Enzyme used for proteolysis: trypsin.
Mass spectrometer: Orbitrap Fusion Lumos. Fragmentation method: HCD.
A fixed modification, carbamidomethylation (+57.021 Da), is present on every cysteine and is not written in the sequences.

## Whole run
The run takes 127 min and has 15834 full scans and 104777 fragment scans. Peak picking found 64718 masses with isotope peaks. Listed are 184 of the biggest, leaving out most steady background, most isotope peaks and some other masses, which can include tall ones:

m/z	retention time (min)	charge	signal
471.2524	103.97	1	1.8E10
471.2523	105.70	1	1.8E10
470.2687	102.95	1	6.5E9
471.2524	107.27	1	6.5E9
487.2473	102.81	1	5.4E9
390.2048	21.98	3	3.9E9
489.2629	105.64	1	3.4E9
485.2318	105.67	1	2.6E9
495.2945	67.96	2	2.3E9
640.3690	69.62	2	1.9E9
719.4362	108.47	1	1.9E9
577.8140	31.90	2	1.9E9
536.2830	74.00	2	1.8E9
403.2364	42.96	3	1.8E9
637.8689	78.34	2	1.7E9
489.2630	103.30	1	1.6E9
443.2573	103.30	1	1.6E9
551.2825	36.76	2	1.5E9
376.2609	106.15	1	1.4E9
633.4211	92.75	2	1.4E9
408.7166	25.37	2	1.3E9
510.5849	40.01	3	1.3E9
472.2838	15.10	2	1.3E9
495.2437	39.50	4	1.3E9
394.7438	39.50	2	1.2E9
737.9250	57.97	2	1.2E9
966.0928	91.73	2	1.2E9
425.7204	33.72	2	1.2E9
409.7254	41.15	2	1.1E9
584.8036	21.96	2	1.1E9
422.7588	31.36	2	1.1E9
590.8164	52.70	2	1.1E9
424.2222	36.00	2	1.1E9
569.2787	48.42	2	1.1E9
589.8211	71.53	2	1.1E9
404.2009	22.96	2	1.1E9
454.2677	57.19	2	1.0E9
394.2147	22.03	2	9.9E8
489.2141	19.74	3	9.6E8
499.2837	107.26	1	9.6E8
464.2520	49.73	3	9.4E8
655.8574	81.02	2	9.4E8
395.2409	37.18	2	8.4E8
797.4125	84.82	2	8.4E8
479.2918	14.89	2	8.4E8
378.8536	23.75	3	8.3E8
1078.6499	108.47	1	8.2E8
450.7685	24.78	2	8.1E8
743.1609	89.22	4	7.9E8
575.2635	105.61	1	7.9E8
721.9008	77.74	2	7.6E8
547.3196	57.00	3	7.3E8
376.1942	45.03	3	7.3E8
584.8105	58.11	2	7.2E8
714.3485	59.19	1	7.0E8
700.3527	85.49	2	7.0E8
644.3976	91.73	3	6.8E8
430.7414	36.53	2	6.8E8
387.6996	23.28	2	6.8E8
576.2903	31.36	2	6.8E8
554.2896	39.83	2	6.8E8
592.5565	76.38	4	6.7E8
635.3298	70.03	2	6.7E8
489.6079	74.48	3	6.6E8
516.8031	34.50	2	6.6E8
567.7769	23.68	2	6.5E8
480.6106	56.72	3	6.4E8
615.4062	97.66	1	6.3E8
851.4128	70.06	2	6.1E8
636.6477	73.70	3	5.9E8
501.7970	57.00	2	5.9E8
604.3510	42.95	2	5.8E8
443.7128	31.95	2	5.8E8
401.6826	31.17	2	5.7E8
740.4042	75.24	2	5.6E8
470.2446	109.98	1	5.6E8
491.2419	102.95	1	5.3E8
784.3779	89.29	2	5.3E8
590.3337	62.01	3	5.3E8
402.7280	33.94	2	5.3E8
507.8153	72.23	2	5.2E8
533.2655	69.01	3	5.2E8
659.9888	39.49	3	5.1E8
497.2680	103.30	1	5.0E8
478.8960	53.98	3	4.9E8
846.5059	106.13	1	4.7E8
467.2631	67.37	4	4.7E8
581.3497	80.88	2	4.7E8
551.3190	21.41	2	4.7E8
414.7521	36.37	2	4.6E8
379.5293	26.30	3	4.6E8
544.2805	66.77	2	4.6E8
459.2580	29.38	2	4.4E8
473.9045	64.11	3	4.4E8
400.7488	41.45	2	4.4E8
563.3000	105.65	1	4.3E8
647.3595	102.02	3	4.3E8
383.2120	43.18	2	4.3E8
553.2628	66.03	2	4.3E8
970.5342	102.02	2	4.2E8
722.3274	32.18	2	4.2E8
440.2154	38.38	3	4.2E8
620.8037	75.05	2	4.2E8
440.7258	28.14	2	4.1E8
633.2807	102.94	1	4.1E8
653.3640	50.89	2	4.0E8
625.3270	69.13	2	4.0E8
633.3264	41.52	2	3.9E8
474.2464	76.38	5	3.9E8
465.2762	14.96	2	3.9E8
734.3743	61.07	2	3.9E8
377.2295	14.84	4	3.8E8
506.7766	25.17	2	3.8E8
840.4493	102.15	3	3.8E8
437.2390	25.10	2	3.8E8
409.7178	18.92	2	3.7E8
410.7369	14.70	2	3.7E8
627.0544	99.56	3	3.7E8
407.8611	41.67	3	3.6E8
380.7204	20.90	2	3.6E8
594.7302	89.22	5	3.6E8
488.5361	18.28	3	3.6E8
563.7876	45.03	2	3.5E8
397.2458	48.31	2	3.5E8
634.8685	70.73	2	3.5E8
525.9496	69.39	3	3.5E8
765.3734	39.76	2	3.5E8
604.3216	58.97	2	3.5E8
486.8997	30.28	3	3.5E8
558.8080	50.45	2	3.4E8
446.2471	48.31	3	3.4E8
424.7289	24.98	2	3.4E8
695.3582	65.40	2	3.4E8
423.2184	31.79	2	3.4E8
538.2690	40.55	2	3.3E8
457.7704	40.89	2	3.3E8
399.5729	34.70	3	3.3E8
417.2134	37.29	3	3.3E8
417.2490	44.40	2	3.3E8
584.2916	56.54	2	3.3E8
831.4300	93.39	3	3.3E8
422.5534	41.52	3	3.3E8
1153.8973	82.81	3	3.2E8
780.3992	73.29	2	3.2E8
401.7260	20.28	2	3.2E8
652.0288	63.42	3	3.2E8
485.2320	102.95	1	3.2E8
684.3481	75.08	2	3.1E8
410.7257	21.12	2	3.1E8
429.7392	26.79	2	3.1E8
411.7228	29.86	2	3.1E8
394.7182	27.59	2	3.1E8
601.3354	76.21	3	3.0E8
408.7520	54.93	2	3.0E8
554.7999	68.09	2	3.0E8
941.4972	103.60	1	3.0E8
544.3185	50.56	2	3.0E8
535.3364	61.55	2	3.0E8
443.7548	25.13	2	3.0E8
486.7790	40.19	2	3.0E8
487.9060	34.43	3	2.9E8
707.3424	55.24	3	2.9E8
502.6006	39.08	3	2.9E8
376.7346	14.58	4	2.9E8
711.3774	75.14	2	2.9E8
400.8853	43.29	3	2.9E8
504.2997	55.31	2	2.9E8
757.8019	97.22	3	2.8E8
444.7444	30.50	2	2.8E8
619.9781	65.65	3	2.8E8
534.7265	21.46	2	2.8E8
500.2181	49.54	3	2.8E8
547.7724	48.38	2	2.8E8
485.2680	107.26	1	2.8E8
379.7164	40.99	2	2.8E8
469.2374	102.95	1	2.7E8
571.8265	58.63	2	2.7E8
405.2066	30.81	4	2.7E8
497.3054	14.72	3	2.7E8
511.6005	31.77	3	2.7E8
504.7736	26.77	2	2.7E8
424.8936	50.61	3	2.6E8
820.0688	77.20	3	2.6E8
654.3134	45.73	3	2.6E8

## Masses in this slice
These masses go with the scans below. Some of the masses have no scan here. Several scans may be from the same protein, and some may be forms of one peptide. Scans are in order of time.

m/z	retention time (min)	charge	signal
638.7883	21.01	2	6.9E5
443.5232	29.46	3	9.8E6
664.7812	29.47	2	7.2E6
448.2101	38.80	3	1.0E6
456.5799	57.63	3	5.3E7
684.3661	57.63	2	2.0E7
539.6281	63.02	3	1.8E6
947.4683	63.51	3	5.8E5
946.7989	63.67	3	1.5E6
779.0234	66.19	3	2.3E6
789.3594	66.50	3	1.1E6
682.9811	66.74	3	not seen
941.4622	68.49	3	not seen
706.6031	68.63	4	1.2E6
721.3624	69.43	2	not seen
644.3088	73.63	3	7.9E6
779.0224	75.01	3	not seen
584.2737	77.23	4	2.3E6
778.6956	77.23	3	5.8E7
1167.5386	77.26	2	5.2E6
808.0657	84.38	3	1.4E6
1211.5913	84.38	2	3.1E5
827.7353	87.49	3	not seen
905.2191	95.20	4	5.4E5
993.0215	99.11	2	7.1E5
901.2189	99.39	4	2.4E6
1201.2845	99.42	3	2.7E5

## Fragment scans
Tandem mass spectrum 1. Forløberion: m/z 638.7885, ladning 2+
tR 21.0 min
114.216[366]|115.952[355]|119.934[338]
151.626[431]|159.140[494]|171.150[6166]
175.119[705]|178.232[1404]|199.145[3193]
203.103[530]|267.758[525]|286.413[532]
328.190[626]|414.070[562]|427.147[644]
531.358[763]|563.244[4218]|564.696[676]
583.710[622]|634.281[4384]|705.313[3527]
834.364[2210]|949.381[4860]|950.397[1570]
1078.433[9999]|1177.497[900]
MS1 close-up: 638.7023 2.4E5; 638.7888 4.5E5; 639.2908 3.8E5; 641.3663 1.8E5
Proposed peptide: VVEDEAAGSEDR
How sure: 0.99
Competing matches: none close
Fragment ions:
| m/z | ion |
|---|---|
| 175.119 | y1 +R |
| 563.244 | y5 |
| 634.281 | y6 +A |
| 705.313 | y7 +A |
| 834.364 | y8 +E |
| 949.381 | y9 +D |
| 1078.433 | y10 +E |
| 1177.497 | y11 +V |
| 199.145 | b2 +VV |
| 328.190 | b3 +E |
| 171.150 | a2 |

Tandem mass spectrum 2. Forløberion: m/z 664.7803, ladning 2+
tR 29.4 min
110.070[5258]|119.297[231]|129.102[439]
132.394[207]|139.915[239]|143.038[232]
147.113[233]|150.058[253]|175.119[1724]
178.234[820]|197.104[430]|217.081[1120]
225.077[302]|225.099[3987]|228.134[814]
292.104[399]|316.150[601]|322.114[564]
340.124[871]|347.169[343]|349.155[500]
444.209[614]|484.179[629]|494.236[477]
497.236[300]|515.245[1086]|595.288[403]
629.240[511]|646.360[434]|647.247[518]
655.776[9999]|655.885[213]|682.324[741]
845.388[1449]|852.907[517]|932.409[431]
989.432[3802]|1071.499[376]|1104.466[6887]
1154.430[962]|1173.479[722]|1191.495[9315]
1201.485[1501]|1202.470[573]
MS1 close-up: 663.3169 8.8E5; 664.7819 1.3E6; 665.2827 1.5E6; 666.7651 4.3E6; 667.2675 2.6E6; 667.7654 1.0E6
Proposed peptide: HSDGSYSTFGDR
How sure: 0.99
Competing matches: none close
Fragment ions:
| m/z | ion |
|---|---|
| 175.119 | y1 +R |
| 347.169 | y3 +GD |
| 494.236 | y4 +F |
| 595.288 | y5 +T |
| 682.324 | y6 +S |
| 845.388 | y7 +Y |
| 932.409 | y8 +S |
| 989.432 | y9 +G |
| 1104.466 | y10 +D |
| 1191.495 | y11 +S |
| 225.099 | b2 +HS |
| 340.124 | b3 +D |
| 484.179 | b5 +GS |
| 647.247 | b6 +Y |
| 1154.430 | b11 |
| 1173.479 | y11-H2O |
| 322.114 | b3-H2O |
| 629.240 | b6-H2O |
| 197.104 | a2 |
| 655.776 | p-H2O²⁺ |
| 110.070 | H immonium |

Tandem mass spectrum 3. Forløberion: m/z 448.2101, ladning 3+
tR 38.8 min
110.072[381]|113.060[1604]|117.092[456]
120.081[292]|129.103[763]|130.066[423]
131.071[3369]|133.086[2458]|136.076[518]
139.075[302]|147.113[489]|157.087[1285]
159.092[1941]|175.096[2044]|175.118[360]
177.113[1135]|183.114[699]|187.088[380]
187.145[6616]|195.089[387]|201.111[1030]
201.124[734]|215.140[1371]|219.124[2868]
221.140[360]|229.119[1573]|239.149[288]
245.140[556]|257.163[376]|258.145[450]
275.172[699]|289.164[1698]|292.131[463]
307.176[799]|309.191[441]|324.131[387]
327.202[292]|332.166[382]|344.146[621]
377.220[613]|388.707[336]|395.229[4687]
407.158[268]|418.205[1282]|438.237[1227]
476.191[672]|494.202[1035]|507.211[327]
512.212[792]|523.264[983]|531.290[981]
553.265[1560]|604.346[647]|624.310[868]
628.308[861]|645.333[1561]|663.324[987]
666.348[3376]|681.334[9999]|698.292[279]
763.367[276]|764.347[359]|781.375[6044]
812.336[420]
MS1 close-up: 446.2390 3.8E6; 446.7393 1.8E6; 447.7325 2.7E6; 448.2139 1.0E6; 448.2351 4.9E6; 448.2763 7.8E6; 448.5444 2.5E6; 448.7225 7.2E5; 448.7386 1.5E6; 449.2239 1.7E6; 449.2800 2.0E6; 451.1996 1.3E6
Proposed peptide: HGESTWNLENR
How sure: 0.99
Competing matches: none close
Fragment ions:
| m/z | ion |
|---|---|
| 175.118 | y1 +R |
| 289.164 | y2 +N |
| 418.205 | y3 +E |
| 531.290 | y4 +L |
| 645.333 | y5 +N |
| 195.089 | b2 +HG |
| 324.131 | b3 +E |
| 512.212 | b5 +ST |
| 698.292 | b6 +W |
| 812.336 | b7 +N |
| 628.308 | y5-NH3 |
| 494.202 | b5-H2O |
| 110.072 | H immonium |
| 159.092 | W immonium |

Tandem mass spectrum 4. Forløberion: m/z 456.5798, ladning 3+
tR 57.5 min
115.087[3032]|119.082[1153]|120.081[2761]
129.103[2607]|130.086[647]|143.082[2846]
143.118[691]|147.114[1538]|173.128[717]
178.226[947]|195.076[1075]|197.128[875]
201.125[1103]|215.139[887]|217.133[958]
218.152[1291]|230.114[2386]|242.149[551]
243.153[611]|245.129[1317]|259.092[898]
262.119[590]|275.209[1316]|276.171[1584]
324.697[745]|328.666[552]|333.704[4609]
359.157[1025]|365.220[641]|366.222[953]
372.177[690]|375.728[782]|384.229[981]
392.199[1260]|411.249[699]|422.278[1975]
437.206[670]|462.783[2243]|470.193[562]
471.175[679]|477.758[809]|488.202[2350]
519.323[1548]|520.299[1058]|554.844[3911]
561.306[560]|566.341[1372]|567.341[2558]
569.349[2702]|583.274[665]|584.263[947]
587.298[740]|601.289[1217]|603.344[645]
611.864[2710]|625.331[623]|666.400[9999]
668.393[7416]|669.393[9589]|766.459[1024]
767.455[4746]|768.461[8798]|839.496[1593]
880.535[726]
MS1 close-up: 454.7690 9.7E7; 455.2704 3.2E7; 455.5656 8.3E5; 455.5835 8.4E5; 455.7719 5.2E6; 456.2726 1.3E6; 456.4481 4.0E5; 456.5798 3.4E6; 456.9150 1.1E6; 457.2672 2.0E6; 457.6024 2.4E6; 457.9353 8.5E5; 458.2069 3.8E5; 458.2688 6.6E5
Proposed peptide: TQEELTPFFKK
How sure: 0.99
Competing matches: none close
Fragment ions:
| m/z | ion |
|---|---|
| 147.114 | y1 +K |
| 275.209 | y2 +K |
| 422.278 | y3 +F |
| 569.349 | y4 +F |
| 666.400 | y5 +P |
| 333.704 | y5²⁺ |
| 767.455 | y6 +T |
| 384.229 | y6²⁺ |
| 880.535 | y7 +L |
| 230.114 | b2 +TQ |
| 359.157 | b3 +E |
| 488.202 | b4 +E |
| 601.289 | b5 +L |
| 129.103 | y1-H2O |
| 130.086 | y1-NH3 |
| 561.306 | y9-NH3²⁺ |
| 625.331 | y10-NH3²⁺ |
| 470.193 | b4-H2O |
| 471.175 | b4-NH3 |
| 583.274 | b5-H2O |
| 584.263 | b5-NH3 |
| 372.177 | int EEL |
| 392.199 | int PFF |
| 120.081 | F immonium |

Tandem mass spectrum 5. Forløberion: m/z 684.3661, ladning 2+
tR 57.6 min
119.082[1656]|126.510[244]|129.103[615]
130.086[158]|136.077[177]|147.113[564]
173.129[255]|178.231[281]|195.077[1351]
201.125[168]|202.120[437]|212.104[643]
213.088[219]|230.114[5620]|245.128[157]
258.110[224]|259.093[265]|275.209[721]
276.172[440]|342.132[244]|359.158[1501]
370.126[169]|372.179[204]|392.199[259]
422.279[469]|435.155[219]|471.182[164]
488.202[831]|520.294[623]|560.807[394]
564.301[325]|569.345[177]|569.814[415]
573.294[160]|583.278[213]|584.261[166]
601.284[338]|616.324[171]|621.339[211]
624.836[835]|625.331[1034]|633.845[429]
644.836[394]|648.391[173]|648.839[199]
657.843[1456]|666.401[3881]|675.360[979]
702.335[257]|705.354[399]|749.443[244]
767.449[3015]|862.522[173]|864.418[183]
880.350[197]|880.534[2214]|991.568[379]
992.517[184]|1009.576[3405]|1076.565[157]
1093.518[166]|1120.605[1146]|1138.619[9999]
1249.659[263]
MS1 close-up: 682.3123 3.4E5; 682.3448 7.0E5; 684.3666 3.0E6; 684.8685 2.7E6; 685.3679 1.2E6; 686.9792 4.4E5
Same neutral mass as scan 4, in a different charge state and at about the same time. The peaks in common include scan 4's b5, y1, y2, y3, y4, y5, y6 and y7.
Proposed peptide: TQEELTPFFKK
How sure: 0.99
Competing matches: none close
Fragment ions:
| m/z | ion |
|---|---|
| 147.113 | y1 +K |
| 275.209 | y2 +K |
| 422.279 | y3 +F |
| 569.345 | y4 +F |
| 666.401 | y5 +P |
| 767.449 | y6 +T |
| 880.534 | y7 +L |
| 1009.576 | y8 +E |
| 1138.619 | y9 +E |
| 569.814 | y9²⁺ |
| 633.845 | y10²⁺ +Q |
| 230.114 | b2 +TQ |
| 359.158 | b3 +E |
| 488.202 | b4 +E |
| 601.284 | b5 +L |
| 702.335 | b6 +T |
| 1093.518 | b9 +PFF |
| 129.103 | y1-H2O |
| 130.086 | y1-NH3 |
| 749.443 | y6-H2O |
| 862.522 | y7-H2O |
| 991.568 | y8-H2O |
| 1120.605 | y9-H2O |
| 560.807 | y9-H2O²⁺ |
| 1249.659 | y10-NH3 |
| 624.836 | y10-H2O²⁺ |
| 625.331 | y10-NH3²⁺ |
| 212.104 | b2-H2O |
| 213.088 | b2-NH3 |
| 342.132 | b3-NH3 |
| 583.278 | b5-H2O |
| 584.261 | b5-NH3 |
| 202.120 | a2 |
| 573.294 | a5 |
| 675.360 | p-H2O²⁺ |
| 245.128 | int PF |
| 258.110 | int QE |
| 259.093 | int EE |
| 276.172 | int FK |
| 372.179 | int EEL |
| 392.199 | int PFF |
| 520.294 | int PFFK |

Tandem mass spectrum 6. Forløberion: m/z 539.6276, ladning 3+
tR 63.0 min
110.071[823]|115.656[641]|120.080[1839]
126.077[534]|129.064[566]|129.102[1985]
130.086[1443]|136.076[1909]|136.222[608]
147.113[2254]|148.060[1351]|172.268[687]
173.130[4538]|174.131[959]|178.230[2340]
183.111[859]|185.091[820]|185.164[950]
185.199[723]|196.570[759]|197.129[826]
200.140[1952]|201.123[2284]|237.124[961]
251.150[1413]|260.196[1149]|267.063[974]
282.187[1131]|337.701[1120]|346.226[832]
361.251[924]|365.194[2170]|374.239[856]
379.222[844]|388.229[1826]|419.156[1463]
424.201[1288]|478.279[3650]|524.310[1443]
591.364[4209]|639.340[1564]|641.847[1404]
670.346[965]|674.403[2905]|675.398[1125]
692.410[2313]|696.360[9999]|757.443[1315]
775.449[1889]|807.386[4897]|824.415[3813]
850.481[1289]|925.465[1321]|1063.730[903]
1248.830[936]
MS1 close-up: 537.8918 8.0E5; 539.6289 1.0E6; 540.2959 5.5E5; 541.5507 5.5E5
Proposed peptide: NLHLLTTQGDYTLK
How sure: 0.99
Competing matches: none close
Fragment ions:
| m/z | ion |
|---|---|
| 147.113 | y1 +K |
| 260.196 | y2 +L |
| 361.251 | y3 +T |
| 524.310 | y4 +Y |
| 639.340 | y5 +D |
| 696.360 | y6 +G |
| 824.415 | y7 +Q |
| 925.465 | y8 +T |
| 365.194 | b3 +NLH |
| 478.279 | b4 +L |
| 591.364 | b5 +L |
| 692.410 | b6 +T |
| 129.102 | y1-H2O |
| 130.086 | y1-NH3 |
| 807.386 | y7-NH3 |
| 674.403 | b6-H2O |
| 337.701 | b6-H2O²⁺ |
| 775.449 | b7-H2O |
| 388.229 | b7-H2O²⁺ |
| 670.346 | b12-H2O²⁺ |
| 200.140 | a2 |
| 251.150 | int LH |
| 110.071 | H immonium |
| 136.076 | Y immonium |

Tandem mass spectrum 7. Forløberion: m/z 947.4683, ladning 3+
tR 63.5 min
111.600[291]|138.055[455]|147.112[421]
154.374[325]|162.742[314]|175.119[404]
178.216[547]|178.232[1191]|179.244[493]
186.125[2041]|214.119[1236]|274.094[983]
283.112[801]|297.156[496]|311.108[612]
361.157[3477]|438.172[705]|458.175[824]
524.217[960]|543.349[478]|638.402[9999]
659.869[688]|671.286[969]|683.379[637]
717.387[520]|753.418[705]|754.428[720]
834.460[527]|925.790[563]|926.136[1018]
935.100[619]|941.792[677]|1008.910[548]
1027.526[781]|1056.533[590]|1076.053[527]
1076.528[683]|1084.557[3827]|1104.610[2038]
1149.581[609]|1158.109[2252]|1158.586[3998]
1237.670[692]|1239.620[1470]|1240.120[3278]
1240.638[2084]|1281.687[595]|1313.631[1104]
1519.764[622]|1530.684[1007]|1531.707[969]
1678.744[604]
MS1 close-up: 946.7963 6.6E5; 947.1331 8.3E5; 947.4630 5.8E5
Proposed peptide: NVM(+15.99)YFGGNSDASTIKENQIDPPVVAR with an M+2 precursor
How sure: 0.90
Competing matches: none close
Fragment ions:
| m/z | ion |
|---|---|
| 175.119 | y1 +R |
| 638.402 | y6 |
| 753.418 | y7 +D |
| 1237.670 | y11 |
| 683.379 | y12²⁺ +K |
| 1027.526 | y19²⁺ |
| 1084.557 | y21²⁺ +GG |
| 1239.620 | y23²⁺ +YF |
| 214.119 | b2 +NV |
| 361.157 | b3 +M(+15.99) |
| 524.217 | b4 +Y |
| 671.286 | b5 +F |
| 1076.053 | y21-NH3²⁺ |
| 1149.581 | y22-NH3²⁺ |
| 297.156 | b3-CH4SO |
| 186.125 | a2 |
| 283.112 | int M(+15.99)Y-CO |
| 311.108 | int M(+15.99)Y |
| 458.175 | int M(+15.99)YF |
| 754.428 | y7 M+1 |
| 1240.120 | y23²⁺ M+1 |

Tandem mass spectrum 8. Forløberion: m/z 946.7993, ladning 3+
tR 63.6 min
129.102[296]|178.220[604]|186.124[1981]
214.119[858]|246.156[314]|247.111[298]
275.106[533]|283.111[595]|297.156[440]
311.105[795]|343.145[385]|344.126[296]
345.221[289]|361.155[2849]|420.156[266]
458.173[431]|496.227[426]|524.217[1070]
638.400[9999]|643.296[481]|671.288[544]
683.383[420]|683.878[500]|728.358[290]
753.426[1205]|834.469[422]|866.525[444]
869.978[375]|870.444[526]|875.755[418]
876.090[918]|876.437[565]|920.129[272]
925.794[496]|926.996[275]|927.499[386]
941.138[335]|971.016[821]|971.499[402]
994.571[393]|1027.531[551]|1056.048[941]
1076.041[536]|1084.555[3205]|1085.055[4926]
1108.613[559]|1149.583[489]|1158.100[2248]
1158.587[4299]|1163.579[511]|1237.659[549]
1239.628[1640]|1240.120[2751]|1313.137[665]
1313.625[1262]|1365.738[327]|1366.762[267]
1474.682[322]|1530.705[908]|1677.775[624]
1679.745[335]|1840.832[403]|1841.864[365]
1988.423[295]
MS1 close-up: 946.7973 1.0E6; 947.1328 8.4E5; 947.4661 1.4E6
Proposed peptide: NVM(+15.99)YFGGNSDASTIKENQIDPPVVAR
How sure: 0.99
Competing matches: none close
Fragment ions:
| m/z | ion |
|---|---|
| 246.156 | y2 +AR |
| 345.221 | y3 +V |
| 638.400 | y6 +PPV |
| 753.426 | y7 +D |
| 994.571 | y9 +QI |
| 1108.613 | y10 +N |
| 1237.659 | y11 +E |
| 683.383 | y12²⁺ +K |
| 926.996 | y17²⁺ |
| 1027.531 | y19²⁺ +NS |
| 1056.048 | y20²⁺ +G |
| 1084.555 | y21²⁺ +G |
| 1158.100 | y22²⁺ +F |
| 1239.628 | y23²⁺ +Y |
| 1313.137 | y24²⁺ +M(+15.99) |
| 875.755 | y24³⁺ |
| 214.119 | b2 +NV |
| 361.155 | b3 +M(+15.99) |
| 524.217 | b4 +Y |
| 671.288 | b5 +F |
| 1076.041 | y21-NH3²⁺ |
| 1149.583 | y22-NH3²⁺ |
| 297.156 | b3-CH4SO |
| 343.145 | b3-H2O |
| 344.126 | b3-NH3 |
| 186.124 | a2 |
| 496.227 | a4 |
| 643.296 | a5 |
| 247.111 | int VM(+15.99) |
| 283.111 | int M(+15.99)Y-CO |
| 311.105 | int M(+15.99)Y |
| 458.173 | int M(+15.99)YF |
| 876.090 | y24³⁺ M+1 |
| 927.499 | y17²⁺ M+1 |
| 1085.055 | y21²⁺ M+1 |
| 1240.120 | y23²⁺ M+1 |

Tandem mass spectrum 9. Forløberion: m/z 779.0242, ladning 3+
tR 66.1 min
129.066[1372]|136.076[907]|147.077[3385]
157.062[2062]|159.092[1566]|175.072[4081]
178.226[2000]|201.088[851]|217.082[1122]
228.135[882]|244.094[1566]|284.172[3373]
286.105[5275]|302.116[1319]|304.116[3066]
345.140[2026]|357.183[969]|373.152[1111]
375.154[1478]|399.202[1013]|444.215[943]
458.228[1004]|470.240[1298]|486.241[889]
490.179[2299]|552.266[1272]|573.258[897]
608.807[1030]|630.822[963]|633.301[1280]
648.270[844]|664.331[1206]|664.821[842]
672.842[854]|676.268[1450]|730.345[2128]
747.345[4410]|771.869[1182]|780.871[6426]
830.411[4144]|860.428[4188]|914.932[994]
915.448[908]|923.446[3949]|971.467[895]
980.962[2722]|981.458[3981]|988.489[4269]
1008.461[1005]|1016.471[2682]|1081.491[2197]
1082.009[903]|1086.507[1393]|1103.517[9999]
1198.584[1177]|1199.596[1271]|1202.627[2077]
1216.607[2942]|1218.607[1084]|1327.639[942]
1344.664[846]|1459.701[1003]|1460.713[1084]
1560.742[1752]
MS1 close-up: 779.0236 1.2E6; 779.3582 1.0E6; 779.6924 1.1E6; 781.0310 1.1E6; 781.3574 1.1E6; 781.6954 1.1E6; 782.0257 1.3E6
Proposed peptide: SSEADWVTDQLN(+0.98)QINYADHK
How sure: 0.98
Competing matches: none close
Fragment ions:
| m/z | ion |
|---|---|
| 284.172 | y2 +HK |
| 399.202 | y3 +D |
| 470.240 | y4 +A |
| 633.301 | y5 +Y |
| 747.345 | y6 +N |
| 860.428 | y7 +I |
| 988.489 | y8 +Q |
| 1103.517 | y9 +N(+0.98) |
| 552.266 | y9²⁺ |
| 1216.607 | y10 +L |
| 608.807 | y10²⁺ |
| 1344.664 | y11 +Q |
| 672.842 | y11²⁺ |
| 1459.701 | y12 +D |
| 730.345 | y12²⁺ |
| 1560.742 | y13 +T |
| 780.871 | y13²⁺ |
| 830.411 | y14²⁺ +V |
| 923.446 | y15²⁺ +W |
| 980.962 | y16²⁺ +D |
| 1016.471 | y17²⁺ +A |
| 175.072 | b2 +SS |
| 304.116 | b3 +E |
| 375.154 | b4 +A |
| 490.179 | b5 +D |
| 676.268 | b6 +W |
| 971.467 | y8-NH3 |
| 486.241 | y8-NH3²⁺ |
| 1086.507 | y9-NH3 |
| 1198.584 | y10-H2O |
| 1199.596 | y10-NH3 |
| 1327.639 | y11-NH3 |
| 664.331 | y11-NH3²⁺ |
| 771.869 | y13-H2O²⁺ |
| 914.932 | y15-NH3²⁺ |
| 157.062 | b2-H2O |
| 286.105 | b3-H2O |
| 147.077 | a2 |
| 648.270 | a6 |
| 201.088 | int EA |
| 217.082 | int SE |
| 228.135 | int IN |
| 244.094 | int DQ |
| 302.116 | int DW |
| 345.140 | int TDQ |
| 373.152 | int ADW |
| 444.215 | int VTDQ |
| 458.228 | int TDQL |
| 136.076 | Y immonium |
| 159.092 | W immonium |
| 981.458 | y16²⁺ M+1 |
| 1460.713 | y12 M+1 |

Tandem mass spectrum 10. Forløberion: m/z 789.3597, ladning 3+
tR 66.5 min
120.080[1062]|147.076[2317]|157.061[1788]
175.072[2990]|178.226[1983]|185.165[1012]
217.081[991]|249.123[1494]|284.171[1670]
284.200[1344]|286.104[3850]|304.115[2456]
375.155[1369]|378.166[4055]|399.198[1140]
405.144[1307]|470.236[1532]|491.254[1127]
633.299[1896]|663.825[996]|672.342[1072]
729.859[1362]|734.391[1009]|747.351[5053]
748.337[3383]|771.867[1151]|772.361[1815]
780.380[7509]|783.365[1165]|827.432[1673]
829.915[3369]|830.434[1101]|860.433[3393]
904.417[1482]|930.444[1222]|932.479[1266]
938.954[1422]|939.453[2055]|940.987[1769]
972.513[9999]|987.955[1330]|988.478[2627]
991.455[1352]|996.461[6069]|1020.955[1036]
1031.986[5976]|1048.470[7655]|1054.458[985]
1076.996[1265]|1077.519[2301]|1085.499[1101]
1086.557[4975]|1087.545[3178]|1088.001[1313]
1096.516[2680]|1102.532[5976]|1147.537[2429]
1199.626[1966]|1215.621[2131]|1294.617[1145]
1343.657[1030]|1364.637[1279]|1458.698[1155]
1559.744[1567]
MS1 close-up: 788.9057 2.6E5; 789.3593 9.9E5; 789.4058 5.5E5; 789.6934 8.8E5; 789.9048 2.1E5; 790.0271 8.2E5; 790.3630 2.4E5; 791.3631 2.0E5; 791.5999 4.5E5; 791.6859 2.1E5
Against scan 9, this peptide measures about 31.01 Da heavier. Shared peaks include that scan's b4, y2, y3, y4, y5, y6, y7 and y8. Moved by the same mass, divided by the ion's charge: that scan's y15²⁺ to 938.954, y16²⁺ to 996.461, y17²⁺ to 1031.986.
Proposed peptide: SSEADW(+31.99)VTDQLNQINYADHK
How sure: 0.90
Competing matches: none close
Fragment ions:
| m/z | ion |
|---|---|
| 284.171 | y2 +HK |
| 399.198 | y3 +D |
| 470.236 | y4 +A |
| 633.299 | y5 +Y |
| 747.351 | y6 +N |
| 860.433 | y7 +I |
| 988.478 | y8 +Q |
| 1102.532 | y9 +N |
| 1215.621 | y10 +L |
| 1343.657 | y11 +Q |
| 672.342 | y11²⁺ |
| 1458.698 | y12 +D |
| 729.859 | y12²⁺ |
| 1559.744 | y13 +T |
| 780.380 | y13²⁺ |
| 829.915 | y14²⁺ +V |
| 938.954 | y15²⁺ +W(+31.99) |
| 996.461 | y16²⁺ +D |
| 1031.986 | y17²⁺ +A |
| 1096.516 | y18²⁺ +E |
| 175.072 | b2 +SS |
| 304.115 | b3 +E |
| 375.155 | b4 +A |
| 1085.499 | y9-NH3 |
| 663.825 | y11-NH3²⁺ |
| 771.867 | y13-NH3²⁺ |
| 930.444 | y15-NH3²⁺ |
| 987.955 | y16-NH3²⁺ |
| 1088.001 | y18-NH3²⁺ |
| 157.061 | b2-H2O |
| 286.104 | b3-H2O |
| 147.076 | a2 |
| 783.365 | p-H2O³⁺ |
| 217.081 | int SE |
| 405.144 | int ADW(+31.99) |
| 939.453 | y15²⁺ M+1 |

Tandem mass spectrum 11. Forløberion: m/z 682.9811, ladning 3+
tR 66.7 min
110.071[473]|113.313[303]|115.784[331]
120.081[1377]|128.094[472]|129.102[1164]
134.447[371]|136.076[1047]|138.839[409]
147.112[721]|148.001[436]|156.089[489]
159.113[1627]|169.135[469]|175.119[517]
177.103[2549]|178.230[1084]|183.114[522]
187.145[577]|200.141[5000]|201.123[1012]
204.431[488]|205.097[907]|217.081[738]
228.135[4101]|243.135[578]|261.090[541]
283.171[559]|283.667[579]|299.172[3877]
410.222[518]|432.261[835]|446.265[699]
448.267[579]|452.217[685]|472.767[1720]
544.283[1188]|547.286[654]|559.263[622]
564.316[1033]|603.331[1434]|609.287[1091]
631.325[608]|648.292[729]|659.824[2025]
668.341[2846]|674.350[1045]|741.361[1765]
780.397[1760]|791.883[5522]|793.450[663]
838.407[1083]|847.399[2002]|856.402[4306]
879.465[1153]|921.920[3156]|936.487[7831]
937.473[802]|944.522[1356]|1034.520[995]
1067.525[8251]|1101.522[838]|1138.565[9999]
Proposed peptide: GFMETYYDDHLKDLGSR
How sure: 0.99
Competing matches: none close
Fragment ions:
| m/z | ion |
|---|---|
| 175.119 | y1 +R |
| 432.261 | y4 +LGS |
| 547.286 | y5 +D |
| 659.824 | y11²⁺ |
| 741.361 | y12²⁺ +Y |
| 791.883 | y13²⁺ +T |
| 856.402 | y14²⁺ +E |
| 921.920 | y15²⁺ +M |
| 205.097 | b2 +GF |
| 1138.565 | y10-NH3 |
| 847.399 | y14-H2O²⁺ |
| 177.103 | a2 |
| 110.071 | H immonium |
| 120.081 | F immonium |
| 136.076 | Y immonium |
Further peaks fit a co-eluting peptide: NLAMGVNLTSMSK (2+), giving y1 147.112, b2 228.135, b3 299.172, y4 452.217, y7 780.397, y8 879.465, y9 936.487, y10 1067.525

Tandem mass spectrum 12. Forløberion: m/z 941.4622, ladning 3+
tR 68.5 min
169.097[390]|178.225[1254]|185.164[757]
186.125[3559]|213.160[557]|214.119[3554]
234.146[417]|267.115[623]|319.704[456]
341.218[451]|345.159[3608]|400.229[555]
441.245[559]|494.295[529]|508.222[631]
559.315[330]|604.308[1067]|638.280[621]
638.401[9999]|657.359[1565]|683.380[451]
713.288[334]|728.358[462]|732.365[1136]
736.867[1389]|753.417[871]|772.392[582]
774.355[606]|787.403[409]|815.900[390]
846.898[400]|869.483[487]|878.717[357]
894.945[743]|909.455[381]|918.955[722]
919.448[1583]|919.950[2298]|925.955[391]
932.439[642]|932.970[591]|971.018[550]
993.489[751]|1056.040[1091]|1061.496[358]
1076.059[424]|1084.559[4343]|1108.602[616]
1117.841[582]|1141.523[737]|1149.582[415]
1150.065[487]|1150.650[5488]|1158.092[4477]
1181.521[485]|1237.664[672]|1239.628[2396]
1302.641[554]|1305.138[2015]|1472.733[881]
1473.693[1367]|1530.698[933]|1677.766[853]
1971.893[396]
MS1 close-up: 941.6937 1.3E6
Against scan 8, this peptide measures about 16.01 Da lighter. Recurring here: scan 8's y7, y10, y11, y12²⁺, y20²⁺, y21²⁺, y22²⁺ and y23²⁺. Shifted by that mass, divided by the ion's charge: scan 8's y24²⁺ to 1305.138.
Proposed peptide: NVMYFGGNSDASTIKENQIDPPVVAR
How sure: 0.90
Competing matches: none close
Fragment ions:
| m/z | ion |
|---|---|
| 638.401 | y6 |
| 319.704 | y6²⁺ |
| 753.417 | y7 +D |
| 1108.602 | y10 +NQI |
| 1237.664 | y11 +E |
| 683.380 | y12²⁺ +K |
| 869.483 | y16²⁺ |
| 1056.040 | y20²⁺ |
| 1084.559 | y21²⁺ +G |
| 1158.092 | y22²⁺ +F |
| 1239.628 | y23²⁺ +Y |
| 1305.138 | y24²⁺ +M |
| 214.119 | b2 +NV |
| 345.159 | b3 +M |
| 508.222 | b4 +Y |
| 1141.523 | b21²⁺ |
| 1149.582 | y22-NH3²⁺ |
| 1181.521 | b22-NH3²⁺ |
| 186.125 | a2 |

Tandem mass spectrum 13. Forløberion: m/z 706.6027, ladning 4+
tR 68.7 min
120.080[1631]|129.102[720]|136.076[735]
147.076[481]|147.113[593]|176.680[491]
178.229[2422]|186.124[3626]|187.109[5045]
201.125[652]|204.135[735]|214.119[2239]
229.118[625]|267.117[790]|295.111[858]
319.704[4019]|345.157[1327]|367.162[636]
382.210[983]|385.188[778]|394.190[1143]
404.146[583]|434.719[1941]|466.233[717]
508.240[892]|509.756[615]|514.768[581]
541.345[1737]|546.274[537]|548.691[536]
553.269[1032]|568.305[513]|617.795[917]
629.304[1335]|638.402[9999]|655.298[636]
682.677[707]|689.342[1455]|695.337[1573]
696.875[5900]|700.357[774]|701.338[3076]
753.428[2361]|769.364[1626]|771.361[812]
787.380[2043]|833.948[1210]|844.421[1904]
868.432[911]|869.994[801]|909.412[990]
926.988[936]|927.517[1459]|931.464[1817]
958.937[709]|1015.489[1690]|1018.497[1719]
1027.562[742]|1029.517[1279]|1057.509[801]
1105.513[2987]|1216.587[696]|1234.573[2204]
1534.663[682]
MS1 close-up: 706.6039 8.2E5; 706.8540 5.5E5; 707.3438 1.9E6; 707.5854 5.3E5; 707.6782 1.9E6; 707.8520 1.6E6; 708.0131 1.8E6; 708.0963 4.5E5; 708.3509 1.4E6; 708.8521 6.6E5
Proposed peptide: NVMYFGGNSDASTIKENQIDPPVVAR with an M+1 precursor
How sure: 0.90
Competing matches: none close
Fragment ions:
| m/z | ion |
|---|---|
| 541.345 | y5 |
| 638.402 | y6 +P |
| 319.704 | y6²⁺ |
| 753.428 | y7 +D |
| 833.948 | y15²⁺ |
| 926.988 | y17²⁺ +DA |
| 214.119 | b2 +NV |
| 345.157 | b3 +M |
| 655.298 | b5 +YF |
| 186.124 | a2 |
| 120.080 | F immonium |
| 136.076 | Y immonium |

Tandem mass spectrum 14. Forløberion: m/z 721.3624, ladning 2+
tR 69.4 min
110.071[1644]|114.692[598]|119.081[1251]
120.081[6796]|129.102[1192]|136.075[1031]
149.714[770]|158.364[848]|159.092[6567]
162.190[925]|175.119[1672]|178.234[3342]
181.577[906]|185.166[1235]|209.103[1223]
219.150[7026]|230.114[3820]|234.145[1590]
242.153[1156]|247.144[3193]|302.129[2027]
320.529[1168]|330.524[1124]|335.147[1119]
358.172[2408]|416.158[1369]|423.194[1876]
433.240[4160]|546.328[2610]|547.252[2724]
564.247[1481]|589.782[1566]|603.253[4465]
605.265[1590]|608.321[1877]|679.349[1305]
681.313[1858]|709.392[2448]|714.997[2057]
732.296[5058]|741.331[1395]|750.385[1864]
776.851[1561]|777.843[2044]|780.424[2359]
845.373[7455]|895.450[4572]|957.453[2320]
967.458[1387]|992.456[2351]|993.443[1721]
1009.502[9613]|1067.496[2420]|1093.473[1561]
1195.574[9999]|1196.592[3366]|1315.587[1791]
Proposed peptide: VFWNDAYLAQSK
How sure: 0.99
Competing matches: none close
Fragment ions:
| m/z | ion |
|---|---|
| 234.145 | y2 +SK |
| 433.240 | y4 +AQ |
| 546.328 | y5 +L |
| 709.392 | y6 +Y |
| 780.424 | y7 +A |
| 895.450 | y8 +D |
| 1009.502 | y9 +N |
| 1195.574 | y10 +W |
| 247.144 | b2 +VF |
| 129.102 | y1-H2O |
| 589.782 | y10-NH3²⁺ |
| 992.456 | b8-NH3 |
| 219.150 | a2 |
| 416.158 | int WND |
| 120.081 | F immonium |
| 136.075 | Y immonium |
| 159.092 | W immonium |

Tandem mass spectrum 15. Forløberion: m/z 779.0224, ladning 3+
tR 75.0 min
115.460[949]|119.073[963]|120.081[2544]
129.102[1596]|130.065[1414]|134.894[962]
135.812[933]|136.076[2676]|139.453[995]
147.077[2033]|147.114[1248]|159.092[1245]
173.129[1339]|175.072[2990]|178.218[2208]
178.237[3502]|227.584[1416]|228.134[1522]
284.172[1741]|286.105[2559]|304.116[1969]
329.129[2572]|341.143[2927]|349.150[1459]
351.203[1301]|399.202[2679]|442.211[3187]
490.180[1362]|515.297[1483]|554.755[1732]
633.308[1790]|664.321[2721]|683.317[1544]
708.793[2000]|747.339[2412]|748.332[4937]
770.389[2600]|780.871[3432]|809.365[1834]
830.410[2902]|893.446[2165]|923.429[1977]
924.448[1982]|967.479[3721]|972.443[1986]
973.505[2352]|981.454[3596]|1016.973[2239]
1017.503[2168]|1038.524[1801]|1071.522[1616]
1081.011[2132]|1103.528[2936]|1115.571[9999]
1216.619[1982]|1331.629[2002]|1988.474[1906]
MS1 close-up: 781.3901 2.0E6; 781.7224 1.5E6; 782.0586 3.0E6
The same precursor as scan 9, but 9 min later. A modification may sit on another residue here, which would move the fragments between the two sites. The peaks in common include that scan's y2, y3, y5, y9, y10, y13²⁺, y14²⁺ and y15²⁺.
Proposed peptide: SSEADWVTDQLNQIN(+0.98)YADHK
How sure: 0.95
Competing matches: none close
Fragment ions:
| m/z | ion |
|---|---|
| 147.114 | y1 +K |
| 284.172 | y2 +H |
| 399.202 | y3 +D |
| 633.308 | y5 +YA |
| 748.332 | y6 +N(+0.98) |
| 1103.528 | y9 +NQI |
| 1216.619 | y10 +L |
| 780.871 | y13²⁺ +TDQ |
| 830.410 | y14²⁺ +V |
| 923.429 | y15²⁺ +W |
| 1081.011 | y18²⁺ +EAD |
| 175.072 | b2 +SS |
| 304.116 | b3 +E |
| 490.180 | b5 +AD |
| 129.102 | y1-H2O |
| 972.443 | y8-NH3 |
| 664.321 | y11-NH3²⁺ |
| 286.105 | b3-H2O |
| 147.077 | a2 |
| 136.076 | Y immonium |
| 159.092 | W immonium |

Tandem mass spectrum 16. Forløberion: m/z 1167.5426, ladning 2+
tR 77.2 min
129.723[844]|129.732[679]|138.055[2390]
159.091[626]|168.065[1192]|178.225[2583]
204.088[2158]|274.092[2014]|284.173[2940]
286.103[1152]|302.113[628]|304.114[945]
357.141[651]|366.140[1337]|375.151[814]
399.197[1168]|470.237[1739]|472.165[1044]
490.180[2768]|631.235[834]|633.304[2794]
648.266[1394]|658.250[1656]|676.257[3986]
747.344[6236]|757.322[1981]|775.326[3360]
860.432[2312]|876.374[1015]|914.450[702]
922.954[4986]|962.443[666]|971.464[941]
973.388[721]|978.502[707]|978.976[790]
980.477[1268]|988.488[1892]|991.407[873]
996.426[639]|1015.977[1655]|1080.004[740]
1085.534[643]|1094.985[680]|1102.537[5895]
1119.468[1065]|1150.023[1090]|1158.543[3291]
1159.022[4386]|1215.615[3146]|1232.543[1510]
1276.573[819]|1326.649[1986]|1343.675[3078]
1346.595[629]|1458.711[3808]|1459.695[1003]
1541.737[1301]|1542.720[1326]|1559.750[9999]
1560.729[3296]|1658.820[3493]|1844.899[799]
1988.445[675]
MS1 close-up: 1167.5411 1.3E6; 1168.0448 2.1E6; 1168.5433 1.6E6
Relative to scan 15, this peptide measures about 0.97 Da lighter. The peaks in common include scan 15's b3, b5, y2, y3 and y5. Shifted by that mass, divided by the ion's charge: that scan's y6 to 747.344, y9 to 1102.537, y15²⁺ to 922.954.
Proposed peptide: SSEADWVTDQLNQINYADHK
How sure: 0.99
Competing matches: none close
Fragment ions:
| m/z | ion |
|---|---|
| 284.173 | y2 +HK |
| 399.197 | y3 +D |
| 470.237 | y4 +A |
| 633.304 | y5 +Y |
| 747.344 | y6 +N |
| 860.432 | y7 +I |
| 988.488 | y8 +Q |
| 1102.537 | y9 +N |
| 1215.615 | y10 +L |
| 1343.675 | y11 +Q |
| 1458.711 | y12 +D |
| 1559.750 | y13 +T |
| 1658.820 | y14 +V |
| 1844.899 | y15 +W |
| 922.954 | y15²⁺ |
| 980.477 | y16²⁺ +D |
| 1015.977 | y17²⁺ +A |
| 304.114 | b3 +SSE |
| 375.151 | b4 +A |
| 490.180 | b5 +D |
| 676.257 | b6 +W |
| 775.326 | b7 +V |
| 876.374 | b8 +T |
| 991.407 | b9 +D |
| 1119.468 | b10 +Q |
| 1232.543 | b11 +L |
| 1346.595 | b12 +N |
| 971.464 | y8-NH3 |
| 1326.649 | y11-NH3 |
| 1541.737 | y13-H2O |
| 1542.720 | y13-NH3 |
| 914.450 | y15-NH3²⁺ |
| 286.103 | b3-H2O |
| 357.141 | b4-H2O |
| 472.165 | b5-H2O |
| 658.250 | b6-H2O |
| 757.322 | b7-H2O |
| 973.388 | b9-H2O |
| 648.266 | a6 |
| 1158.543 | p-H2O²⁺ |
| 1159.022 | p-NH3²⁺ |
| 302.113 | int DW |
| 159.091 | W immonium |

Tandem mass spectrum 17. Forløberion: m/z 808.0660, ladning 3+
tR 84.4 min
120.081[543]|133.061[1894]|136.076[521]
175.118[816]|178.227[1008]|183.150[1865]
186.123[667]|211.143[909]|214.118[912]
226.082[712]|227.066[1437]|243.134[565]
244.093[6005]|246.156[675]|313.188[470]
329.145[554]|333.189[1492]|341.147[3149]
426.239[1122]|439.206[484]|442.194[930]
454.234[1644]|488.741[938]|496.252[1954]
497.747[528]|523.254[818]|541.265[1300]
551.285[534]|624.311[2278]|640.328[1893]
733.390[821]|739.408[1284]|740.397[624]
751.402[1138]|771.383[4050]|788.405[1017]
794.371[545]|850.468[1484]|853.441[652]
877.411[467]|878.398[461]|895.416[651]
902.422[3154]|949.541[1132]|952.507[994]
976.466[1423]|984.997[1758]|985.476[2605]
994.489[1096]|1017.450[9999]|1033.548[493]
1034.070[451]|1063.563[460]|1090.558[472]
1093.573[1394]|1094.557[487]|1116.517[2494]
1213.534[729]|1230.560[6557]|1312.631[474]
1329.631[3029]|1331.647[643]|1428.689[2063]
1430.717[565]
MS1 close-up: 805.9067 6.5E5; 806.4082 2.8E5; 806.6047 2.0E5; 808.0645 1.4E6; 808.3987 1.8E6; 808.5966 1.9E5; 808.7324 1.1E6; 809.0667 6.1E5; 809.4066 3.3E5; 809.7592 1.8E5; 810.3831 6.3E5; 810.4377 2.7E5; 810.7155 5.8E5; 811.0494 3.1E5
Proposed peptide: DQPIPNETVVVNVDMFQYSAR
How sure: 0.99
Competing matches: none close
Fragment ions:
| m/z | ion |
|---|---|
| 175.118 | y1 +R |
| 246.156 | y2 +A |
| 333.189 | y3 +S |
| 496.252 | y4 +Y |
| 624.311 | y5 +Q |
| 771.383 | y6 +F |
| 902.422 | y7 +M |
| 1017.450 | y8 +D |
| 1116.517 | y9 +V |
| 1230.560 | y10 +N |
| 1329.631 | y11 +V |
| 1428.689 | y12 +V |
| 244.093 | b2 +DQ |
| 341.147 | b3 +P |
| 454.234 | b4 +I |
| 551.285 | b5 +P |
| 794.371 | b7 +NE |
| 895.416 | b8 +T |
| 994.489 | b9 +V |
| 1213.534 | y10-NH3 |
| 226.082 | b2-H2O |
| 227.066 | b2-NH3 |
| 877.411 | b8-H2O |
| 878.398 | b8-NH3 |
| 976.466 | b9-H2O |
| 426.239 | a4 |
| 183.150 | int PI-CO |
| 186.123 | int VN-CO |
| 211.143 | int PI |
| 214.118 | int VN |
| 313.188 | int VVN |
| 329.145 | int NVD |
| 442.194 | int PNET |
| 541.265 | int PNETV |
| 640.328 | int PNETVV |
| 120.081 | F immonium |
| 136.076 | Y immonium |

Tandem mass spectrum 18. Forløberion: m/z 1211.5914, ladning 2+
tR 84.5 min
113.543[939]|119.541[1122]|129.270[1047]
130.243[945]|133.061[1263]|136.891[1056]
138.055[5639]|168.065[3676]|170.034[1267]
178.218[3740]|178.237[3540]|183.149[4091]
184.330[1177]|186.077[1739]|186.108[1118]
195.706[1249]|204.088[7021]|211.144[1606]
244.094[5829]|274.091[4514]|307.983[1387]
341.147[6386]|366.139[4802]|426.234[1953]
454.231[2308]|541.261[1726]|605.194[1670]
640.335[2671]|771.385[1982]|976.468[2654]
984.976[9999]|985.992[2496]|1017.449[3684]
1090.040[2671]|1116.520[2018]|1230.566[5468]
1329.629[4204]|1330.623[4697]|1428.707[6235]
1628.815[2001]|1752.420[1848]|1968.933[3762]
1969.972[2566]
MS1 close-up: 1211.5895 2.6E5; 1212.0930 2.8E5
Same neutral mass as scan 17, in a different charge state and at about the same time. Shared peaks include that scan's b3, b4, y6, y8, y9, y10, y11 and y12.
Proposed peptide: DQPIPNETVVVNVDMFQYSAR
How sure: 0.99
Competing matches: none close
Fragment ions:
| m/z | ion |
|---|---|
| 771.385 | y6 |
| 1017.449 | y8 +DM |
| 1116.520 | y9 +V |
| 1230.566 | y10 +N |
| 1329.629 | y11 +V |
| 1428.707 | y12 +V |
| 1628.815 | y14 +TV |
| 1968.933 | y17 +PNE |
| 984.976 | y17²⁺ |
| 1090.040 | y19²⁺ +PI |
| 244.094 | b2 +DQ |
| 341.147 | b3 +P |
| 454.231 | b4 +I |
| 976.468 | b9-H2O |
| 426.234 | a4 |
| 183.149 | int PI-CO |
| 211.144 | int PI |
| 541.261 | int PNETV |
| 640.335 | int PNETVV |
| 1330.623 | y11 M+1 |

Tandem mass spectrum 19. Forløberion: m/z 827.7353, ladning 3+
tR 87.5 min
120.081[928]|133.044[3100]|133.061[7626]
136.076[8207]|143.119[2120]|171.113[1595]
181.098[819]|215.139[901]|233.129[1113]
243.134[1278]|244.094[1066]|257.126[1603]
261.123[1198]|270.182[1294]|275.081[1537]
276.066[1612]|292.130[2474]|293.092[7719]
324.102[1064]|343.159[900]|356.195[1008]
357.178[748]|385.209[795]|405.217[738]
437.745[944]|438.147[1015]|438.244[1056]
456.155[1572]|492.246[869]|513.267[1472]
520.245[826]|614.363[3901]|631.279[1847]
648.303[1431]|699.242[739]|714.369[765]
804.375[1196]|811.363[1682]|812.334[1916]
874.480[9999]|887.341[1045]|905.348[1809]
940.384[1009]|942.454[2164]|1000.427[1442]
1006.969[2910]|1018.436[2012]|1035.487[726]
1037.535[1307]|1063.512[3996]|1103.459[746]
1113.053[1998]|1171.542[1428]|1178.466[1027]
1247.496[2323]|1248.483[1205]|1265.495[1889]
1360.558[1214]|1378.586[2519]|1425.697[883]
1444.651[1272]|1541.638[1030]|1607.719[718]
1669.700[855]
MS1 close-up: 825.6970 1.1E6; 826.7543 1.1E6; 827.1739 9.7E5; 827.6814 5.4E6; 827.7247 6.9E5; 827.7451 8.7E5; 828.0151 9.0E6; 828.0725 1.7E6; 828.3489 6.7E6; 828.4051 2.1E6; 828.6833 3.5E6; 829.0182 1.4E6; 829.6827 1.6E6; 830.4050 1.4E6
Proposed peptide: AGQVLEYLCPSGFYPYPTQIR, carrying a sodium ion in place of a proton (+21.982 Da) at an undetermined site
How sure: 0.40
Competing matches: none close
Fragment ions:
| m/z | ion |
|---|---|
| 614.363 | y5 |
| 874.480 | y7 +PY |
| 437.745 | y7²⁺ |
| 1037.535 | y8 +Y |
| 1425.697 | y12 |
| 1006.969 | y16²⁺ |
| 1063.512 | y17²⁺ +L |
| 1113.053 | y18²⁺ +V |
| 257.126 | b3 +AGQ |
| 356.195 | b4 +V |
| 1444.651 | b13 |
| 1607.719 | b14 +Y |
| 292.130 | int SGF |
| 492.246 | int QVLE(+21.98) |
| 120.081 | F immonium |
| 133.044 | C(cam) immonium |
| 136.076 | Y immonium |
| 438.244 | y7²⁺ M+1 |

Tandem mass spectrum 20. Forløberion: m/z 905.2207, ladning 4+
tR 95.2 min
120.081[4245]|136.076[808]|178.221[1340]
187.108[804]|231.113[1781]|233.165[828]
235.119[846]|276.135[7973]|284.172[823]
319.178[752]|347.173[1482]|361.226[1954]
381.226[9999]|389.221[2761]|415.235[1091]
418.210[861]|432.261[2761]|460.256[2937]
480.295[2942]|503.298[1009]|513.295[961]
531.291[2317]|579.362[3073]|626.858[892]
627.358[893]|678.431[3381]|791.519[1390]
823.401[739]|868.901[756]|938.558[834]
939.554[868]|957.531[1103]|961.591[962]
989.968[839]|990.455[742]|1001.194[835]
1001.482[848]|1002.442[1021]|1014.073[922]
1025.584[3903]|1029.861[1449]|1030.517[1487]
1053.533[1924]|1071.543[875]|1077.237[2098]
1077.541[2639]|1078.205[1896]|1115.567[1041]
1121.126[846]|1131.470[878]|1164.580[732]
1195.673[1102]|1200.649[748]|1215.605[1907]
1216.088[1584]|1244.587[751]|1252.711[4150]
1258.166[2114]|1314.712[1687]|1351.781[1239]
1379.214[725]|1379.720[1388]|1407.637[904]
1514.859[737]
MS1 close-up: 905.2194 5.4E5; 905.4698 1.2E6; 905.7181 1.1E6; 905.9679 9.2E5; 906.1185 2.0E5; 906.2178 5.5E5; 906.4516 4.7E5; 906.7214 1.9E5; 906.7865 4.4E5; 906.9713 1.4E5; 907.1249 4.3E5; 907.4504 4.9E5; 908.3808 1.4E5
Proposed peptide: GAFLAASDQELDCDVLRLEYVGGISM(+15.99)LVVVPHK
How sure: 0.99
Competing matches: none close
Fragment ions:
| m/z | ion |
|---|---|
| 284.172 | y2 +HK |
| 381.226 | y3 +P |
| 480.295 | y4 +V |
| 579.362 | y5 +V |
| 678.431 | y6 +V |
| 791.519 | y7 +L |
| 938.558 | y8 +M(+15.99) |
| 1025.584 | y9 +S |
| 513.295 | y9²⁺ |
| 1195.673 | y11 +GI |
| 1252.711 | y12 +G |
| 626.858 | y12²⁺ |
| 1351.781 | y13 +V |
| 1514.859 | y14 +Y |
| 1200.649 | y21²⁺ |
| 1258.166 | y22²⁺ +D |
| 1314.712 | y23²⁺ +L |
| 1379.214 | y24²⁺ +E |
| 1029.861 | y27³⁺ +SDQ |
| 1053.533 | y28³⁺ +A |
| 276.135 | b3 +GAF |
| 389.221 | b4 +L |
| 460.256 | b5 +A |
| 531.291 | b6 +A |
| 990.455 | b10 |
| 961.591 | y9-CH4SO |
| 361.226 | a4 |
| 432.261 | a5 |
| 503.298 | a6 |
| 235.119 | int PH |
| 120.081 | F immonium |
| 136.076 | Y immonium |
| 627.358 | y12²⁺ M+1 |
| 939.554 | y8 M+1 |
| 1379.720 | y24²⁺ M+1 |

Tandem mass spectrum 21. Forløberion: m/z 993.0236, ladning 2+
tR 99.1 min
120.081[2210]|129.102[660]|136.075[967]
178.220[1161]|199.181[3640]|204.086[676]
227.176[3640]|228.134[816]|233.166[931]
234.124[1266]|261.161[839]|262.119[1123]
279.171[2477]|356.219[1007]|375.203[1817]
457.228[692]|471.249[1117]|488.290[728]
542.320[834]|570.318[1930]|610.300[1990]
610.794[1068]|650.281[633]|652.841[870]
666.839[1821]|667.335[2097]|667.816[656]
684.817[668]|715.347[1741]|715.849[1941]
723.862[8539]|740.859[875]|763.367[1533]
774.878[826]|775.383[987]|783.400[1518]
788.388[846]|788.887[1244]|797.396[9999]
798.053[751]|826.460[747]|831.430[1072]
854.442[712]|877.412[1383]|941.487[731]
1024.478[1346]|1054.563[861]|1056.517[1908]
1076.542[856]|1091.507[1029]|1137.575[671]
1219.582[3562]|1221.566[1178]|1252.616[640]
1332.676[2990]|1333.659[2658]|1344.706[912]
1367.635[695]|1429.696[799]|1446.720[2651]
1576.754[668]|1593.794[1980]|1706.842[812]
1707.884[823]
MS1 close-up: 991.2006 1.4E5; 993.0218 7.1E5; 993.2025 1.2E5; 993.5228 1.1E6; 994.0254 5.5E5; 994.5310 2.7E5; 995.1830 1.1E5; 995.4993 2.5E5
Proposed peptide: ILEDVKQDDYLNFILF
How sure: 0.99
Competing matches: none close
Fragment ions:
| m/z | ion |
|---|---|
| 279.171 | y2 +LF |
| 227.176 | b2 +IL |
| 356.219 | b3 +E |
| 471.249 | b4 +D |
| 570.318 | b5 +V |
| 826.460 | b7 +KQ |
| 941.487 | b8 +D |
| 1056.517 | b9 +D |
| 1219.582 | b10 +Y |
| 610.300 | b10²⁺ |
| 1332.676 | b11 +L |
| 666.839 | b11²⁺ |
| 1446.720 | b12 +N |
| 723.862 | b12²⁺ |
| 1593.794 | b13 +F |
| 797.396 | b13²⁺ |
| 1706.842 | b14 +I |
| 261.161 | y2-H2O |
| 1429.696 | b12-NH3 |
| 715.347 | b12-NH3²⁺ |
| 1576.754 | b13-NH3 |
| 788.388 | b13-H2O²⁺ |
| 788.887 | b13-NH3²⁺ |
| 199.181 | a2 |
| 542.320 | a5 |
| 228.134 | int LN |
| 234.124 | int NF-CO |
| 262.119 | int NF |
| 375.203 | int LNF |
| 457.228 | int LEDV |
| 488.290 | int LNFI |
| 120.081 | F immonium |
| 136.075 | Y immonium |
| 667.335 | b11²⁺ M+1 |
| 715.849 | b12-NH3²⁺ M+1 |

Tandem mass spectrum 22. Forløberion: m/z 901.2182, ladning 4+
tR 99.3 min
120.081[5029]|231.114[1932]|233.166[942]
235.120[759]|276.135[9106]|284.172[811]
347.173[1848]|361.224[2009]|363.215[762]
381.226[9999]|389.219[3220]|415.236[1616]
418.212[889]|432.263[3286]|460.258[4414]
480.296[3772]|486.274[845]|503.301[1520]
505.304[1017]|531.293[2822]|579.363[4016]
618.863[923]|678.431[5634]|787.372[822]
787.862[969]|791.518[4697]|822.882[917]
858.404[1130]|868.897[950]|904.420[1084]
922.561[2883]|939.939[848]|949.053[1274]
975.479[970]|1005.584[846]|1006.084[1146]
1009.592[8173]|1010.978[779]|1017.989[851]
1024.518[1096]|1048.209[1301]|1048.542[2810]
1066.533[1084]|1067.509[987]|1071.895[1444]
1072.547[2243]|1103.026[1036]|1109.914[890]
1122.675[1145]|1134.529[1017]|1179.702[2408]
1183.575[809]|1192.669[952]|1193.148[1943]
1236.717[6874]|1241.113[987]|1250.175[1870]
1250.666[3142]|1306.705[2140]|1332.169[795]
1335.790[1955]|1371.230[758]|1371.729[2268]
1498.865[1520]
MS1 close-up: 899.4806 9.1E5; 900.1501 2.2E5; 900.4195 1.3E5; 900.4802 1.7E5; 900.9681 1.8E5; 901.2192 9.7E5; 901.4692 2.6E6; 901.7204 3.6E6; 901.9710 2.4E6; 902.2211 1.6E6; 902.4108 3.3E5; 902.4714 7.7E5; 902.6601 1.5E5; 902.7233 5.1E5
Relative to scan 20, this peptide measures about 16.01 Da lighter. Shared peaks include scan 20's b5, b6, y2, y3, y4, y5, y6 and y7. Shifted by that mass, divided by the ion's charge: that scan's y8 to 922.561, y9 to 1009.592, y12 to 1236.717, y12²⁺ to 618.863, y13 to 1335.790.
Proposed peptide: GAFLAASDQELDCDVLRLEYVGGISMLVVVPHK
How sure: 0.99
Competing matches: none close
Fragment ions:
| m/z | ion |
|---|---|
| 284.172 | y2 +HK |
| 381.226 | y3 +P |
| 480.296 | y4 +V |
| 579.363 | y5 +V |
| 678.431 | y6 +V |
| 791.518 | y7 +L |
| 922.561 | y8 +M |
| 1009.592 | y9 +S |
| 505.304 | y9²⁺ |
| 1122.675 | y10 +I |
| 1179.702 | y11 +G |
| 1236.717 | y12 +G |
| 618.863 | y12²⁺ |
| 1335.790 | y13 +V |
| 1498.865 | y14 +Y |
| 949.053 | y17²⁺ +RLE |
| 1005.584 | y18²⁺ +L |
| 1250.175 | y22²⁺ |
| 1306.705 | y23²⁺ +L |
| 1371.230 | y24²⁺ +E |
| 1024.518 | y27³⁺ +SDQ |
| 1048.209 | y28³⁺ +A |
| 1071.895 | y29³⁺ +A |
| 276.135 | b3 +GAF |
| 389.219 | b4 +L |
| 460.258 | b5 +A |
| 531.293 | b6 +A |
| 1183.575 | b21²⁺ |
| 363.215 | y3-H2O |
| 361.224 | a4 |
| 432.263 | a5 |
| 503.301 | a6 |
| 235.120 | int PH |
| 120.081 | F immonium |
| 1006.084 | y18²⁺ M+1 |
| 1048.542 | y28³⁺ M+1 |
| 1250.666 | y22²⁺ M+1 |
| 1371.729 | y24²⁺ M+1 |

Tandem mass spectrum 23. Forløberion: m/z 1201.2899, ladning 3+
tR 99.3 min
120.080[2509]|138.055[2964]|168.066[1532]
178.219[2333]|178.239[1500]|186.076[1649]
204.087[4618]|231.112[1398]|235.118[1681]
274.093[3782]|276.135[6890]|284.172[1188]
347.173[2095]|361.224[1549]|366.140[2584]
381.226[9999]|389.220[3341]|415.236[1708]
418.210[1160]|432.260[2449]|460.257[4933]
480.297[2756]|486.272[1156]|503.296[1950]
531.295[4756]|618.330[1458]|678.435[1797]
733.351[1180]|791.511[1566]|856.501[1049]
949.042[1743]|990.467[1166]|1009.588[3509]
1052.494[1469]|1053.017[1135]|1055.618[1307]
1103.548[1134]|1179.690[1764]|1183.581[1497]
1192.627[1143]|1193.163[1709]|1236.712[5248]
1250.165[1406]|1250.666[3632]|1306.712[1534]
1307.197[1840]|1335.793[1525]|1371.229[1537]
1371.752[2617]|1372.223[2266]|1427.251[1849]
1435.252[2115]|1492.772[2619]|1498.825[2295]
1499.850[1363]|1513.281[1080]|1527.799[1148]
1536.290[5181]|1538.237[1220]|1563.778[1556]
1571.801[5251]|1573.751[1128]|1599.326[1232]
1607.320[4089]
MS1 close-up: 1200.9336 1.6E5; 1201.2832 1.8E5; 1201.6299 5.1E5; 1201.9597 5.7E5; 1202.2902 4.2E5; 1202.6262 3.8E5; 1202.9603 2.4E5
The same neutral mass as scan 22, at another charge and at about the same time. Recurring here: scan 22's y9, y11, y12, y13, y17²⁺, y22²⁺, y23²⁺ and y24²⁺.
Proposed peptide: GAFLAASDQELDCDVLRLEYVGGISMLVVVPHK
How sure: 0.99
Competing matches: none close
Fragment ions:
| m/z | ion |
|---|---|
| 284.172 | y2 +HK |
| 381.226 | y3 +P |
| 480.297 | y4 +V |
| 678.435 | y6 +VV |
| 791.511 | y7 +L |
| 1009.588 | y9 +SM |
| 1179.690 | y11 +GI |
| 1236.712 | y12 +G |
| 1335.793 | y13 +V |
| 1498.825 | y14 +Y |
| 949.042 | y17²⁺ +RLE |
| 1192.627 | y21²⁺ |
| 1250.165 | y22²⁺ +D |
| 1306.712 | y23²⁺ +L |
| 1371.229 | y24²⁺ +E |
| 1435.252 | y25²⁺ +Q |
| 1492.772 | y26²⁺ +D |
| 1536.290 | y27²⁺ +S |
| 1571.801 | y28²⁺ +A |
| 1607.320 | y29²⁺ +A |
| 276.135 | b3 +GAF |
| 389.220 | b4 +L |
| 460.257 | b5 +A |
| 531.295 | b6 +A |
| 618.330 | b7 +S |
| 733.351 | b8 +D |
| 990.467 | b10 +QE |
| 1103.548 | b11 +L |
| 1052.494 | b19²⁺ |
| 1183.581 | b21²⁺ +YV |
| 361.224 | a4 |
| 432.260 | a5 |
| 503.296 | a6 |
| 235.118 | int PH |
| 120.080 | F immonium |
| 1250.666 | y22²⁺ M+1 |

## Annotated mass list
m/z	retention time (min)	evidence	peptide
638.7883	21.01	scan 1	VVEDEAAGSEDR
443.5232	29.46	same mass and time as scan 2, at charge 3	HSDGSYSTFGDR
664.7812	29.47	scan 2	HSDGSYSTFGDR
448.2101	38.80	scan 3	HGESTWNLENR
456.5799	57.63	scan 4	TQEELTPFFKK
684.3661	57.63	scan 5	TQEELTPFFKK
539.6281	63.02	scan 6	NLHLLTTQGDYTLK
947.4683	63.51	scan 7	NVM(+15.99)YFGGNSDASTIKENQIDPPVVAR with an M+2 precursor
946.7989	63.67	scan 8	NVM(+15.99)YFGGNSDASTIKENQIDPPVVAR
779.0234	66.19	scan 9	SSEADWVTDQLN(+0.98)QINYADHK
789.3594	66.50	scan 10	SSEADW(+31.99)VTDQLNQINYADHK
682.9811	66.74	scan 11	GFMETYYDDHLKDLGSR
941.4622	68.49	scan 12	NVMYFGGNSDASTIKENQIDPPVVAR
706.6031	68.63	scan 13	NVMYFGGNSDASTIKENQIDPPVVAR with an M+1 precursor
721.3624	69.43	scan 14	VFWNDAYLAQSK
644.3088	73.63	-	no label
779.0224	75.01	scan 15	SSEADWVTDQLNQIN(+0.98)YADHK
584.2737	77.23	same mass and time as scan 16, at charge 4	SSEADWVTDQLNQINYADHK
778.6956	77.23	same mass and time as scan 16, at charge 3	SSEADWVTDQLNQINYADHK
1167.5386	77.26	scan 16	SSEADWVTDQLNQINYADHK
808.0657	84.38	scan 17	DQPIPNETVVVNVDMFQYSAR
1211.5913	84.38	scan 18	DQPIPNETVVVNVDMFQYSAR
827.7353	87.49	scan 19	AGQVLEYLCPSGFYPYPTQIR with a sodium ion in place of a proton (+21.982 Da) (unlocalised) (only a guess)
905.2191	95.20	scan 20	GAFLAASDQELDCDVLRLEYVGGISM(+15.99)LVVVPHK
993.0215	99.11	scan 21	ILEDVKQDDYLNFILF
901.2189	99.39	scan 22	GAFLAASDQELDCDVLRLEYVGGISMLVVVPHK
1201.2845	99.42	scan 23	GAFLAASDQELDCDVLRLEYVGGISMLVVVPHK